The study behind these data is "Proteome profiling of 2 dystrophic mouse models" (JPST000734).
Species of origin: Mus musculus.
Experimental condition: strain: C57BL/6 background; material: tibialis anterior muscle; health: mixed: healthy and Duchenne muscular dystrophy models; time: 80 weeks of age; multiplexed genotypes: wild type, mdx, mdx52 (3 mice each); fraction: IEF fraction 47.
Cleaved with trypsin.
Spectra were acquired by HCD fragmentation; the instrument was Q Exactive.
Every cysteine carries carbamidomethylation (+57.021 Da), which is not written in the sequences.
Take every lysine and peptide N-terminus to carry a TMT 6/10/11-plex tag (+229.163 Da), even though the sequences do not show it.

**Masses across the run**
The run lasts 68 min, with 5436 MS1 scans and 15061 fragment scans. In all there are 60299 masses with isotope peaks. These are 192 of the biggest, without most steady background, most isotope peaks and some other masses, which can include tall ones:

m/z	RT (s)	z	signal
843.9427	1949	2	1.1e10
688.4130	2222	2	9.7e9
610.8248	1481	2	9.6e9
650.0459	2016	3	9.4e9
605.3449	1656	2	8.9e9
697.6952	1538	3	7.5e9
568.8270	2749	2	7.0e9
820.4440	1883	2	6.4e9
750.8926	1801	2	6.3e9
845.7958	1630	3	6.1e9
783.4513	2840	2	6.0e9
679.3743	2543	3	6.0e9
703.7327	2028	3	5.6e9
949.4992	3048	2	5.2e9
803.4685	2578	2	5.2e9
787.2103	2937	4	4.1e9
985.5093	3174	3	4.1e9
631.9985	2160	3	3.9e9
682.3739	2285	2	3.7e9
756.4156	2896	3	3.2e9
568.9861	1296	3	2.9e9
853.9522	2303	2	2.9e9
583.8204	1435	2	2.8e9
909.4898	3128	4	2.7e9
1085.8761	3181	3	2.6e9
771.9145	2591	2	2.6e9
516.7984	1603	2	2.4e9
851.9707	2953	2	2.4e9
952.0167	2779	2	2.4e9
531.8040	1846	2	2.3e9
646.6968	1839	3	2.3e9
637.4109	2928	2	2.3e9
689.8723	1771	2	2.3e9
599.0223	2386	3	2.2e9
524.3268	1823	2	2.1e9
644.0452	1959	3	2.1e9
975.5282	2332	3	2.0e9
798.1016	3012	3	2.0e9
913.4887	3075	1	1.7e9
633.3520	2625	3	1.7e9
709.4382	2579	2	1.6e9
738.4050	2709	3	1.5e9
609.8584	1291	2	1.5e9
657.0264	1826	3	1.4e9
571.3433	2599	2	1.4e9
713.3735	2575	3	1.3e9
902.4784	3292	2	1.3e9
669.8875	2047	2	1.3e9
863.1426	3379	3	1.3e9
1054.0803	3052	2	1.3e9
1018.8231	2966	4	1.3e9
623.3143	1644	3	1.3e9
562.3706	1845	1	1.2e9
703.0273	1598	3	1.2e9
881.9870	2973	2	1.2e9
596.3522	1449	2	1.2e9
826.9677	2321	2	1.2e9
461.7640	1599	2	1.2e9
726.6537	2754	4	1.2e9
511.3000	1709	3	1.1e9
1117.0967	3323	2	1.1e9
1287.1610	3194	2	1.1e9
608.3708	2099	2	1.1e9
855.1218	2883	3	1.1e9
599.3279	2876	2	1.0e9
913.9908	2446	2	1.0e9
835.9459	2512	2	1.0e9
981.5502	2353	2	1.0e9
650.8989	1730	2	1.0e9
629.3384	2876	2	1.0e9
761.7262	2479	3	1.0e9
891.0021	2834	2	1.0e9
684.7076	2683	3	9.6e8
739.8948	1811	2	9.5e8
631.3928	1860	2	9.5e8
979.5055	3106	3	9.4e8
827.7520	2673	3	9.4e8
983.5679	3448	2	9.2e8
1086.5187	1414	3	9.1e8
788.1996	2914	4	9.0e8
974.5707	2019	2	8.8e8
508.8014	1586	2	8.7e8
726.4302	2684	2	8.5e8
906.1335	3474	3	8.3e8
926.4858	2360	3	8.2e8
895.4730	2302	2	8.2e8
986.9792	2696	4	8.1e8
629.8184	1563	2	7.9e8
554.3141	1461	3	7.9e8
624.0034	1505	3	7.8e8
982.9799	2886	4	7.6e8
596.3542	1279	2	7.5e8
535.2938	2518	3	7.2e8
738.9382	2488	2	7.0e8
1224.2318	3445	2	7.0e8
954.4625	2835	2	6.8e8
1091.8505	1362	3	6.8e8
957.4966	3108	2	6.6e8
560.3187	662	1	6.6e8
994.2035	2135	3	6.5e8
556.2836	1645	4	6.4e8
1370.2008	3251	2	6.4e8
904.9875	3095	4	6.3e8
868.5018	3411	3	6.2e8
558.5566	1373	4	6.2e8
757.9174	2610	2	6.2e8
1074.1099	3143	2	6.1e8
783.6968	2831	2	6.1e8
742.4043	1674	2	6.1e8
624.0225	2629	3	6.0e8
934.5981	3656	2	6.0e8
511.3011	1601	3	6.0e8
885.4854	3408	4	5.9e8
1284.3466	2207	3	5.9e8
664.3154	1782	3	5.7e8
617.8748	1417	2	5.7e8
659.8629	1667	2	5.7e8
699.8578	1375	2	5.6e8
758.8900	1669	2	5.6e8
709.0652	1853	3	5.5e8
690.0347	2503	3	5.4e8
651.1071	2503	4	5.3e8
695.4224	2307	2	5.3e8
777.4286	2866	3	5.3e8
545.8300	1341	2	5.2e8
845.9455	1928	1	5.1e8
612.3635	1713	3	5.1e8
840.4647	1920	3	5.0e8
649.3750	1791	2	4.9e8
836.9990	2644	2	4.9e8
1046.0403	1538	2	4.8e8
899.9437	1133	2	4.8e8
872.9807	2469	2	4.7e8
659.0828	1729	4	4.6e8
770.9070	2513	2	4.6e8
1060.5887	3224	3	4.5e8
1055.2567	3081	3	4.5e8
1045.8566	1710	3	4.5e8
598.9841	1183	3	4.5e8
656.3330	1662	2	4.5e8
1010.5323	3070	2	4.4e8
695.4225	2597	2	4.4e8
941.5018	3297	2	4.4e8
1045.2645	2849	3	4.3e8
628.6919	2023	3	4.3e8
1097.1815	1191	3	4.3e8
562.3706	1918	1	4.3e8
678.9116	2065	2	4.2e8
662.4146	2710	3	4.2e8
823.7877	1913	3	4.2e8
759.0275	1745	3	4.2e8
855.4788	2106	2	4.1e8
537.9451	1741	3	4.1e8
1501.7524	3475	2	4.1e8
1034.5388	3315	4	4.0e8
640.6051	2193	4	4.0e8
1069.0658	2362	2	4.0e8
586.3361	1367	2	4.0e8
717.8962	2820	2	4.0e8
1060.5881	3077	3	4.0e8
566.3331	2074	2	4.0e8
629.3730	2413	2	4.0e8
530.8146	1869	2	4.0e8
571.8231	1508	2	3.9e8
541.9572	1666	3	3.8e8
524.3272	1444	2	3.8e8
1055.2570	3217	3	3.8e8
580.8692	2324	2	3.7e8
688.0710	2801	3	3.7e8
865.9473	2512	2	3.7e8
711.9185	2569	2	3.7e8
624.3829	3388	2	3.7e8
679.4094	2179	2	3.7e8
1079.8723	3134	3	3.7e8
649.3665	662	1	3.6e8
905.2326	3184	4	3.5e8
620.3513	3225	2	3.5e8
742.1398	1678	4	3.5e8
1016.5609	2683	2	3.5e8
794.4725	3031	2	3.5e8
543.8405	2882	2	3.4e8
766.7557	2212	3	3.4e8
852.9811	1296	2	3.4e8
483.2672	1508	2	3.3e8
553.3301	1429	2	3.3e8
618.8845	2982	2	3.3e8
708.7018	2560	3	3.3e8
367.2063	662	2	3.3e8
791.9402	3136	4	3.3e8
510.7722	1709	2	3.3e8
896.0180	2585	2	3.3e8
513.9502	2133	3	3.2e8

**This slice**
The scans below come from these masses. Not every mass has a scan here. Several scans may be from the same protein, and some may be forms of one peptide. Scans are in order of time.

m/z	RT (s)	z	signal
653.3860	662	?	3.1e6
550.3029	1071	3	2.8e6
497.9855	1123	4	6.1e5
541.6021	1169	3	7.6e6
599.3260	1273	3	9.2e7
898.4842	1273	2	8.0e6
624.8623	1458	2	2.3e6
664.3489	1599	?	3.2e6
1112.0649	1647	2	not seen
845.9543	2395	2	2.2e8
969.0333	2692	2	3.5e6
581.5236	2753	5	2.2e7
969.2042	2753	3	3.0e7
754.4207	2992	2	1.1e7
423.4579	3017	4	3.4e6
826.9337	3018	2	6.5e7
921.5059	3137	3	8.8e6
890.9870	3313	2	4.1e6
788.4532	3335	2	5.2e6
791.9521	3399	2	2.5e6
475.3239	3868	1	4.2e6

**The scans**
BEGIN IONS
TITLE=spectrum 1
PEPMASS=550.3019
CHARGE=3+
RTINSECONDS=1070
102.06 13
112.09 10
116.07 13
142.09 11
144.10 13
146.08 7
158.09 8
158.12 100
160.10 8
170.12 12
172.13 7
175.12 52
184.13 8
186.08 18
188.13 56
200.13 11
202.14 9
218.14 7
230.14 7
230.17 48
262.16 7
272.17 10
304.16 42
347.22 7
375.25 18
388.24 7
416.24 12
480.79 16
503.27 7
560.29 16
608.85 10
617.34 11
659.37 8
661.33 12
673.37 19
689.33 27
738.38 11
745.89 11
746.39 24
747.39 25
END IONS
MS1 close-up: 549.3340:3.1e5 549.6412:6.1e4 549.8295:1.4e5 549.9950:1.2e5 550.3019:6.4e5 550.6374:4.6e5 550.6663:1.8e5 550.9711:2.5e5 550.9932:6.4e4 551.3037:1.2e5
Candidate: GESGELGKEER (prob. 99%)
Peak assignments:
102.06 → immonium E
112.09 → immonium R-NH3
158.09 → y1-NH3
175.12 → y1
230.17 → whole tag
304.16 → y2
388.24 → a2
416.24 → b2
480.79 → y6++
503.27 → b3
560.29 → b4
608.85 → b8++
617.34 → y9++
661.33 → a5
673.37 → b9++
689.33 → b5

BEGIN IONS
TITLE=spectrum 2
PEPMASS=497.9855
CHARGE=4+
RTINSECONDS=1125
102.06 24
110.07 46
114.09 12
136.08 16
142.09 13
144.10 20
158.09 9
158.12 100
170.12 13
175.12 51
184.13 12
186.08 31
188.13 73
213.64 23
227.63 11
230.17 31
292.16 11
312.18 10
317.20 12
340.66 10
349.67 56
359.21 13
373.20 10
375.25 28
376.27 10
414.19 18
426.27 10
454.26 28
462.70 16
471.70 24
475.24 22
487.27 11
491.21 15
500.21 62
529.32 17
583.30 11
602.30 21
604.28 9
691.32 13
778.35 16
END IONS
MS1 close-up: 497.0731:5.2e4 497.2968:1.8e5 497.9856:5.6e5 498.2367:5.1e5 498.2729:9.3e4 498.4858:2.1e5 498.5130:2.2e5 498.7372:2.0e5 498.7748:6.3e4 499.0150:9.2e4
Candidate: SHEDEDGIVSSEYHR (prob. 99%)
Peak assignments:
102.06 → immonium E
110.07 → immonium H
136.08 → immonium Y
158.09 → y1-NH3
175.12 → y1
227.63 → b2++
230.17 → whole tag
292.16 → b3++
312.18 → y2
317.20 → b1
340.66 → b4-H2O++
349.67 → b4++
414.19 → b5++
426.27 → a2
454.26 → b2
462.70 → b6-H2O++
471.70 → b6++
475.24 → y3
491.21 → b7-H2O++
500.21 → b7++
583.30 → b3
604.28 → y4
691.32 → y5
778.35 → y6

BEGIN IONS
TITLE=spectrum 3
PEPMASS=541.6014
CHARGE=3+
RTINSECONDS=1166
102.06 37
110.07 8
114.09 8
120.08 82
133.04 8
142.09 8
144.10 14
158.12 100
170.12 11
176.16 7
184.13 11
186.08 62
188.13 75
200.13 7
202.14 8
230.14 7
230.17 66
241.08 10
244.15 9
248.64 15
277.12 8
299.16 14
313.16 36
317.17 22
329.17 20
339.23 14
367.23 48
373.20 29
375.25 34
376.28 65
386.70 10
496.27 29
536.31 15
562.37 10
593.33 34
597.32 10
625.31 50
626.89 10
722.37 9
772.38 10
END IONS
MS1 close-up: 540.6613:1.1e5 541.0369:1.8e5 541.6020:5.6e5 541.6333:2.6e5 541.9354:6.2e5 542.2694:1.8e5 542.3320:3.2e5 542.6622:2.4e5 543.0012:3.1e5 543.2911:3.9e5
Candidate: HEEFEEGCK (prob. 99%)
Peak assignments:
102.06 → immonium E
110.07 → immonium H
120.08 → immonium F
133.04 → immonium C(cam)
230.17 → whole tag
248.64 → b2++
277.12 → EF internal
313.16 → b3++
339.23 → a1
367.23 → b1
376.28 → y1
386.70 → b4++
496.27 → b2
536.31 → y2
593.33 → y3
597.32 → a3
625.31 → b3
722.37 → y4
772.38 → b4

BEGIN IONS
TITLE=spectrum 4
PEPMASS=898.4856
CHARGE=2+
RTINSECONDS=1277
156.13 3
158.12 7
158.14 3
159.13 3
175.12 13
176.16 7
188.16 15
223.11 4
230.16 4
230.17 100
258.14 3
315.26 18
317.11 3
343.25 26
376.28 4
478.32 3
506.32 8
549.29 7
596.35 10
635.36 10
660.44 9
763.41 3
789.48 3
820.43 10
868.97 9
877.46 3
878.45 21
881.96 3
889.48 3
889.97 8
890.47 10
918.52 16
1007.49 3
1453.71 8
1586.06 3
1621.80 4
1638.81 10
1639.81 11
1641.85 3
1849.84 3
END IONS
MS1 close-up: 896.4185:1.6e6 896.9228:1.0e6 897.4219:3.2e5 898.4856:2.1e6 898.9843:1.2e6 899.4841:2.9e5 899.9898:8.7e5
Candidate: IYEQDEEKQR (prob. 99%)
Peak assignments:
175.12 → y1
230.17 → whole tag
315.26 → a1
343.25 → b1
478.32 → a2
506.32 → b2
635.36 → b3
660.44 → y3
763.41 → b4
789.48 → y4
878.45 → b5
889.48 → p-H2O++
889.97 → p-NH3++
890.47 → p-NH3++ isotope
918.52 → y5
1007.49 → b6
1453.71 → y9

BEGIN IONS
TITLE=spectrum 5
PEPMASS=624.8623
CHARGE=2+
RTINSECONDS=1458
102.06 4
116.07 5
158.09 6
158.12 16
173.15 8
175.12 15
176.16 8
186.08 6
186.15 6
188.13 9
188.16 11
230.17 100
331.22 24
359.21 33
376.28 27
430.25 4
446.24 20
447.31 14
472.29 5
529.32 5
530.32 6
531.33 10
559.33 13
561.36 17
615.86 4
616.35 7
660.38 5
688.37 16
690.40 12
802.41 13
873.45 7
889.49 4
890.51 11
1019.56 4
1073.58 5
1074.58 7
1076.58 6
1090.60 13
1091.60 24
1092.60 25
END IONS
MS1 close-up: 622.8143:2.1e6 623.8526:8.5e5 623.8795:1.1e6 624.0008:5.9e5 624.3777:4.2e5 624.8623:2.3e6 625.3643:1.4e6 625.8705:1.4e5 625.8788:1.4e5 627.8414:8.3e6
Candidate: ESLENAK (prob. 99%)
Peak assignments:
102.06 → immonium E
230.17 → whole tag
331.22 → a1
359.21 → b1
376.28 → y1
446.24 → b2
447.31 → y2
531.33 → a3
559.33 → b3
561.36 → y3
615.86 → p-H2O++
616.35 → p-NH3++
660.38 → a4
688.37 → b4
690.40 → y4
802.41 → b5
873.45 → b6
890.51 → y6

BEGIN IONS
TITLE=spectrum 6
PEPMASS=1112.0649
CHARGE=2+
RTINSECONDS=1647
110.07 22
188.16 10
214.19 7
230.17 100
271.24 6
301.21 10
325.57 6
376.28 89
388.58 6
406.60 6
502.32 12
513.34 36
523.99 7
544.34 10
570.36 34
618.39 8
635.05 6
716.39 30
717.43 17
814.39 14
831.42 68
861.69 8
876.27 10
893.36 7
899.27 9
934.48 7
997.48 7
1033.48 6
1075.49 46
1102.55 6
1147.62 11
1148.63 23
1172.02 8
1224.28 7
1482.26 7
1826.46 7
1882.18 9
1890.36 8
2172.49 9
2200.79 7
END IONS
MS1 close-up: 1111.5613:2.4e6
Candidate: ASRGDDEDISTEFGHK picked at isotope +1 (prob. 99%)
Peak assignments:
110.07 → immonium H
230.17 → whole tag
301.21 → b1
376.28 → y1
513.34 → y2
544.34 → b3
570.36 → y3
716.39 → b5
717.43 → y4
814.39 → b6-NH3
831.42 → b6
1075.49 → b8
1102.55 → p-H2O++
1147.62 → y8
1148.63 → y8 isotope

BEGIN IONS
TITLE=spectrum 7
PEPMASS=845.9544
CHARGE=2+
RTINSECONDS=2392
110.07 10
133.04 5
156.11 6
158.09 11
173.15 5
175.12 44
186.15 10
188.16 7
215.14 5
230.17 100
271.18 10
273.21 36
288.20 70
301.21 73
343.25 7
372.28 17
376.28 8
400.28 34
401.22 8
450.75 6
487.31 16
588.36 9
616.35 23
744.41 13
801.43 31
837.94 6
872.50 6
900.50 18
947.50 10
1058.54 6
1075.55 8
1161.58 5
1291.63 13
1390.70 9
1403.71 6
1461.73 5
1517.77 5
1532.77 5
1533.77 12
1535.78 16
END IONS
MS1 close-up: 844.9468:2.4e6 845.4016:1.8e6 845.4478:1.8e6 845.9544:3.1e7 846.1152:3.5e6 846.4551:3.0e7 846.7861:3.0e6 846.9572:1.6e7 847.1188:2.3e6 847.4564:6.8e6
Candidate: AVSEQGVCTLEIR (prob. 99%)
Peak assignments:
133.04 → immonium C(cam)
158.09 → y1-NH3
175.12 → y1
215.14 → TL internal
230.17 → whole tag
271.18 → y2-NH3
273.21 → a1
288.20 → y2
301.21 → b1
372.28 → a2
400.28 → b2
487.31 → b3
588.36 → a4
616.35 → b4
744.41 → b5
801.43 → b6
872.50 → a7
900.50 → b7
947.50 → y8
1058.54 → y9-NH3
1075.55 → y9
1161.58 → b9
1291.63 → y11
1390.70 → y12
1403.71 → b11

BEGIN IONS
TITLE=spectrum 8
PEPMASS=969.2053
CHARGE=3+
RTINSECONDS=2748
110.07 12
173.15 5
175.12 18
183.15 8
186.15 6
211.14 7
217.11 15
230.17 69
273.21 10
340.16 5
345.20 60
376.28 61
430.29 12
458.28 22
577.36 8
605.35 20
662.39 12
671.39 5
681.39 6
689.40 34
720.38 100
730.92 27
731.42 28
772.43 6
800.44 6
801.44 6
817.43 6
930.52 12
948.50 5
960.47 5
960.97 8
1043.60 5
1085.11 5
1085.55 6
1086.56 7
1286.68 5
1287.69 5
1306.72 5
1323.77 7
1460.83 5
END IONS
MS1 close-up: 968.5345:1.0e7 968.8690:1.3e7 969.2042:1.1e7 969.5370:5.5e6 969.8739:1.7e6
Candidate: DLFDPIIQDRHGGYKPTDK picked at isotope +3 (prob. 60%) or DLFDPIIQ[Deamidated]DRHGGYKPTDK picked at isotope +2 (prob. 30%)
Peak assignments, assuming the first:
110.07 → immonium H
183.15 → PI-CO internal
211.14 → PI internal
230.17 → whole tag
345.20 → b1
376.28 → y1
430.29 → a2
458.28 → b2
577.36 → a3
605.35 → b3
662.39 → y8++
671.39 → y4-H2O
689.40 → y4
720.38 → b4
730.92 → y9++
731.42 → y9++ isotope
817.43 → b5
930.52 → b6
1043.60 → b7
1286.68 → b9
1287.69 → b9 isotope
1323.77 → y8
1460.83 → y9

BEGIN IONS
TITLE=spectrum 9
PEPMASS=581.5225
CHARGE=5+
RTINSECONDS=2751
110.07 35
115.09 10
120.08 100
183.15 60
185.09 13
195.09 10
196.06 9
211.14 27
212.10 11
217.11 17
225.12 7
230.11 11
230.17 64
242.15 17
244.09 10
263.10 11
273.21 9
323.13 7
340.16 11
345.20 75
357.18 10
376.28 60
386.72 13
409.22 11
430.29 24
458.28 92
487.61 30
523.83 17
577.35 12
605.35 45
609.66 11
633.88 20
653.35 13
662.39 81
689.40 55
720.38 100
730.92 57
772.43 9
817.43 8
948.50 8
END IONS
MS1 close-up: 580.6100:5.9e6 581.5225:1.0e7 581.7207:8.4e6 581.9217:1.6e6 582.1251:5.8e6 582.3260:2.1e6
Candidate: DLFDPIIQ[Deamidated]DRHGGYKPTDK (prob. 75%) or DLFDPIIQDRHGGYKPTDK picked at isotope +1 (prob. 15%)
Peak assignments, assuming the first:
110.07 → immonium H
120.08 → immonium F
183.15 → PI-CO internal
195.09 → HG internal
211.14 → PI internal
230.17 → whole tag
263.10 → FD internal
345.20 → b1
376.28 → y1
430.29 → a2
458.28 → b2
487.61 → y9+++
523.83 → y5++
577.35 → a3
605.35 → b3
633.88 → y7++
662.39 → y8++
689.40 → y4
720.38 → b4
730.92 → y9++
817.43 → b5

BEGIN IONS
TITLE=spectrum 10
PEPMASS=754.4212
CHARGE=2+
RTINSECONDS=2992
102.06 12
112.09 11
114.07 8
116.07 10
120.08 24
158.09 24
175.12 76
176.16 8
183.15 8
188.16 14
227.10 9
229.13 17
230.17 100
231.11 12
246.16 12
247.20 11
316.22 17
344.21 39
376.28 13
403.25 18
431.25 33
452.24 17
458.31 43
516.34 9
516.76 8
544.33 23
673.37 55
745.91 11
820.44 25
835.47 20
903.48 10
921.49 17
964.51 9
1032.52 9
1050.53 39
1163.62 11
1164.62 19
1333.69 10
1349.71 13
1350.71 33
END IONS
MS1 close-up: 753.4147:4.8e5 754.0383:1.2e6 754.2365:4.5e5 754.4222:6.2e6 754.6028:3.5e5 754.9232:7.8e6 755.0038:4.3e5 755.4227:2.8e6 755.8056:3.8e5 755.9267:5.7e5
Candidate: NSLEFTELVAR (prob. 99%)
Peak assignments:
102.06 → immonium E
112.09 → immonium R-NH3
120.08 → immonium F
158.09 → y1-NH3
175.12 → y1
229.13 → y2-NH3
230.17 → whole tag
246.16 → y2
316.22 → a1
344.21 → b1
403.25 → a2
431.25 → b2
458.31 → y4
516.34 → a3
544.33 → b3
673.37 → b4
745.91 → p-NH3++
820.44 → b5
835.47 → y7
903.48 → b6-H2O
921.49 → b6
964.51 → y8
1032.52 → b7-H2O
1050.53 → b7
1163.62 → b8
1164.62 → y10

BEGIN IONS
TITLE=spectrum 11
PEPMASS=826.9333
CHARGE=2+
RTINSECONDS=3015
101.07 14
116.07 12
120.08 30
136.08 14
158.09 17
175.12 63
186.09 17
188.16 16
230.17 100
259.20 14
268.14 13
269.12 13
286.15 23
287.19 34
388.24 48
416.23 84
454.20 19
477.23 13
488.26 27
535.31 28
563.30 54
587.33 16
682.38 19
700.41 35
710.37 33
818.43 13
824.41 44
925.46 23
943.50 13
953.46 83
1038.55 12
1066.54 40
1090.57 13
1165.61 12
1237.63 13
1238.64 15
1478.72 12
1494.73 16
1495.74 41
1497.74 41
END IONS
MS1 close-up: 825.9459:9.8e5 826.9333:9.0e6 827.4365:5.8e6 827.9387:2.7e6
Candidate: GEFFNELVGQQR (prob. 99%)
Peak assignments:
101.07 → immonium Q
120.08 → immonium F
158.09 → y1-NH3
175.12 → y1
186.09 → GQ internal
230.17 → whole tag
259.20 → a1
286.15 → y2-NH3
287.19 → b1
388.24 → a2
416.23 → b2
488.26 → y4
535.31 → a3
563.30 → b3
587.33 → y5
682.38 → a4
700.41 → y6
710.37 → b4
818.43 → p-NH3++
824.41 → b5
925.46 → a6
943.50 → y8
953.46 → b6
1038.55 → a7
1066.54 → b7
1090.57 → y9
1165.61 → b8
1237.63 → y10
1238.64 → y10 isotope

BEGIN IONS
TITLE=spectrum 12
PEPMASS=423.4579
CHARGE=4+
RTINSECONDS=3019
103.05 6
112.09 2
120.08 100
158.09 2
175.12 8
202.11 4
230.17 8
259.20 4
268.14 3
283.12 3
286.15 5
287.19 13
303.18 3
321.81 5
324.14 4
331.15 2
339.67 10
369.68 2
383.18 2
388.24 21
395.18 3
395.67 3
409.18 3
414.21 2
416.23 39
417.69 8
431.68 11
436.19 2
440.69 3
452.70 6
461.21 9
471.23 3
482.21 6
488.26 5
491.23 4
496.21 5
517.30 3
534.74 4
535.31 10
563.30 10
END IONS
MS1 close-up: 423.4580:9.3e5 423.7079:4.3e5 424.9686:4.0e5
Compared with scan 11, this peptide measures about 37.95 Da heavier. The peaks in common include that scan's b1, b2, b3, y1 and y4.
Candidate: GEFFNELVGQQR and a calcium ion in place of two protons (+37.947 Da), position not fixed by the fragments (prob. 90%)
Peak assignments:
112.09 → immonium R-NH3
120.08 → immonium F
158.09 → y1-NH3
175.12 → y1
230.17 → whole tag
259.20 → a1
286.15 → y2-NH3
287.19 → b1
303.18 → y2
388.24 → a2
414.21 → y3-NH3
416.23 → b2
471.23 → y4-NH3
488.26 → y4
491.23 → y8++
535.31 → a3
563.30 → b3

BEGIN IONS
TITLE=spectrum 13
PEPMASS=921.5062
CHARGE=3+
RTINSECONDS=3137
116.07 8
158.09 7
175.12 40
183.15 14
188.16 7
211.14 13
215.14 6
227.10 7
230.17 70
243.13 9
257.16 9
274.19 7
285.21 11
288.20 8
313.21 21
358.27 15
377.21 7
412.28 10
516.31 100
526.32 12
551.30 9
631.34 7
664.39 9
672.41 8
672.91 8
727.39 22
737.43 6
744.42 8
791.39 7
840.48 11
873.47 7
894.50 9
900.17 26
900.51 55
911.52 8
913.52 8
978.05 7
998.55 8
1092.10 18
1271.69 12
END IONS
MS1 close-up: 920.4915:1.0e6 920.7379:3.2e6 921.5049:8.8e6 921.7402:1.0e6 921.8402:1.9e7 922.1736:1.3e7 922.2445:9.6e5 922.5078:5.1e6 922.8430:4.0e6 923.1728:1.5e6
Candidate: M[Oxidation]VNSNLASVEELKEIDVE[Methyl]VR (prob. 85%) or none of these (prob. 15%)
Peak assignments:
158.09 → y1-NH3
175.12 → y1
230.17 → whole tag
257.16 → y2-NH3
274.19 → y2
377.21 → b1
412.28 → b2-CH4SO
516.31 → y4
526.32 → b3-CH4SO
631.34 → y5
672.41 → y9++
672.91 → y9++ isotope
727.39 → y6-NH3
744.42 → y6
791.39 → b5
840.48 → b6-CH4SO
873.47 → y7
894.50 → y13++
900.17 → p-CH4SO+++
900.51 → p-CH4SO+++ isotope
911.52 → b7-CH4SO
978.05 → y15-NH3++
998.55 → b8-CH4SO

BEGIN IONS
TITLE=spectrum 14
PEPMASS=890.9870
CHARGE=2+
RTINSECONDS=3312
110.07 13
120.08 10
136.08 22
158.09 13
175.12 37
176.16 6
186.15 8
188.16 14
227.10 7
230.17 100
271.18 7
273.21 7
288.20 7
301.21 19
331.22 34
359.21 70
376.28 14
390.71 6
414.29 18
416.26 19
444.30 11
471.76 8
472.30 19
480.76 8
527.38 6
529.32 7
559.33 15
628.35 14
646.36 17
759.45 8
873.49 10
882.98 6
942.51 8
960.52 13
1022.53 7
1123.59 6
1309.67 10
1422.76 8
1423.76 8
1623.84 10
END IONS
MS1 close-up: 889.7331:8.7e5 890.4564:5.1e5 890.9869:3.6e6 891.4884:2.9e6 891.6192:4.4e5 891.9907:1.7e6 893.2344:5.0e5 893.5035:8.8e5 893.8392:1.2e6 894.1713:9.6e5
Candidate: ELSSLNSYLEQLR (prob. 99%)
Peak assignments:
136.08 → immonium Y
158.09 → y1-NH3
175.12 → y1
230.17 → whole tag
271.18 → y2-NH3
288.20 → y2
331.22 → a1
359.21 → b1
416.26 → y3
444.30 → a2
472.30 → b2
559.33 → b3
628.35 → b4-H2O
646.36 → b4
759.45 → b5
873.49 → b6
942.51 → b7-H2O
960.52 → b7
1022.53 → y8
1123.59 → b8
1309.67 → y11
1422.76 → y12
1423.76 → y12 isotope

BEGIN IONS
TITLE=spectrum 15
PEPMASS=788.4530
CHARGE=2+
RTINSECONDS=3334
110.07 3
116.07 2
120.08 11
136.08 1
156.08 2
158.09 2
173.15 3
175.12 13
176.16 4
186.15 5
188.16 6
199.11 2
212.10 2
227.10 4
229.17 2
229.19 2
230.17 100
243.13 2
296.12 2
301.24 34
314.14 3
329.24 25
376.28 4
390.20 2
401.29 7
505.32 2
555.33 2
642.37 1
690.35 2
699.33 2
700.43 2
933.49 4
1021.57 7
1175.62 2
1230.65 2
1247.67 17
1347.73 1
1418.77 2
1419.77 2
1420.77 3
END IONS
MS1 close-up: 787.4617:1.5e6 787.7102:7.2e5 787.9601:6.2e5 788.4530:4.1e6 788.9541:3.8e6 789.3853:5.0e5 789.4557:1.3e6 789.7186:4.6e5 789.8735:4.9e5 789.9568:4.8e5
Candidate: VPESFSGLELLR (prob. 99%)
Peak assignments:
120.08 → immonium F
158.09 → y1-NH3
175.12 → y1
199.11 → PE-CO internal
227.10 → PE internal
230.17 → whole tag
243.13 → LE internal
296.12 → PES-H2O internal
301.24 → a1
314.14 → PES internal
329.24 → b1
401.29 → y3
555.33 → b3
642.37 → b4
700.43 → y6
933.49 → b7
1021.57 → y9
1175.62 → b9
1230.65 → y11-NH3
1247.67 → y11

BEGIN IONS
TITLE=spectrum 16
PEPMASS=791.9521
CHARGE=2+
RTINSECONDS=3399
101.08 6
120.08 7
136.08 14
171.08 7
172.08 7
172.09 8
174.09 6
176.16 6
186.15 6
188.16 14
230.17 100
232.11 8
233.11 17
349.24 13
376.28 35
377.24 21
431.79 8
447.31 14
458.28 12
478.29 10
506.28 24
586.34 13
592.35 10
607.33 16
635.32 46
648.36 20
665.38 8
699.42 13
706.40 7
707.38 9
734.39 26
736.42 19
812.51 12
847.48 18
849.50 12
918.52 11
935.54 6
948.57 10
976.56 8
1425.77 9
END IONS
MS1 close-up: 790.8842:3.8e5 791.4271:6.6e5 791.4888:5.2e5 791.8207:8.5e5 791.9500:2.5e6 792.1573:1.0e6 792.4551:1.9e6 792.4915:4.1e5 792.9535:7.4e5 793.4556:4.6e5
Candidate: FEEVLAW[Dioxidation]AK (prob. 90%)
Peak assignments:
120.08 → immonium F
230.17 → whole tag
349.24 → a1
376.28 → y1
377.24 → b1
447.31 → y2
478.29 → a2
506.28 → b2
607.33 → a3
635.32 → b3
648.36 → y3-NH3
665.38 → y3
706.40 → a4
734.39 → b4
736.42 → y4
847.48 → b5
849.50 → y5
918.52 → b6
948.57 → y6

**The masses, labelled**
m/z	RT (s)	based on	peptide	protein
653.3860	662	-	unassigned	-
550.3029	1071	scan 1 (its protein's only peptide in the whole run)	GESGELGKEER	Kif1b (rests on one peptide)
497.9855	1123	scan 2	SHEDEDGIVSSEYHR	Hrc
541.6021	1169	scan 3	HEEFEEGCK	Glod4
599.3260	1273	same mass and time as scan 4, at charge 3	IYEQDEEKQR	Glod4
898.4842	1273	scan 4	IYEQDEEKQR	Glod4
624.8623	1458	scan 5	ESLENAK	Dst
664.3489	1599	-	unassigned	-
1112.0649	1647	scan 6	ASRGDDEDISTEFGHK picked at isotope +1	Hrc
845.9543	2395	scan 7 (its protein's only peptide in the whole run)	AVSEQGVCTLEIR	Mybph (rests on one peptide)
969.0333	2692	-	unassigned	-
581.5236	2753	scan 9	DLFDPIIQ[Deamidated]DRHGGYKPTDK (uncertain)	Ckm
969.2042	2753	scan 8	DLFDPIIQDRHGGYKPTDK picked at isotope +3 (uncertain)	Ckm
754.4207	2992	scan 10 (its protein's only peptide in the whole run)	NSLEFTELVAR	Hhatl (rests on one peptide)
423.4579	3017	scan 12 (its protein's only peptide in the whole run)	GEFFNELVGQQR, carrying a calcium ion in place of two protons (+37.947 Da) at an undetermined site	Itgb1 (rests on one peptide)
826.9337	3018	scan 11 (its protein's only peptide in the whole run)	GEFFNELVGQQR	Itgb1 (rests on one peptide)
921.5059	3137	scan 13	M[Oxidation]VNSNLASVEELKEIDVE[Methyl]VR	Pdha1
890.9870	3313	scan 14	ELSSLNSYLEQLR	Trim72
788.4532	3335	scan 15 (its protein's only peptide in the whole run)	VPESFSGLELLR	Myoz3 (rests on one peptide)
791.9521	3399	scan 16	FEEVLAW[Dioxidation]AK	Dst
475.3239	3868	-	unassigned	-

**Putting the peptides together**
- Scans 2 and 6: 2 peptides of Histidine rich calcium binding protein (Hrc, G5E8J6). These scans cover residues 141-155 and 465-480 of its 738 residues.
- Scans 3 and 4: 2 peptides of Glyoxalase domain-containing protein 4 (Glod4, Q9CPV4). These scans cover residues 34-42 and 163-172 of its 298 residues.
- Scans 5 and 16: 2 peptides of Dystonin (Dst, Q91ZU6). These scans cover residues 2078-2084 and 6834-6842 of its 7393 residues.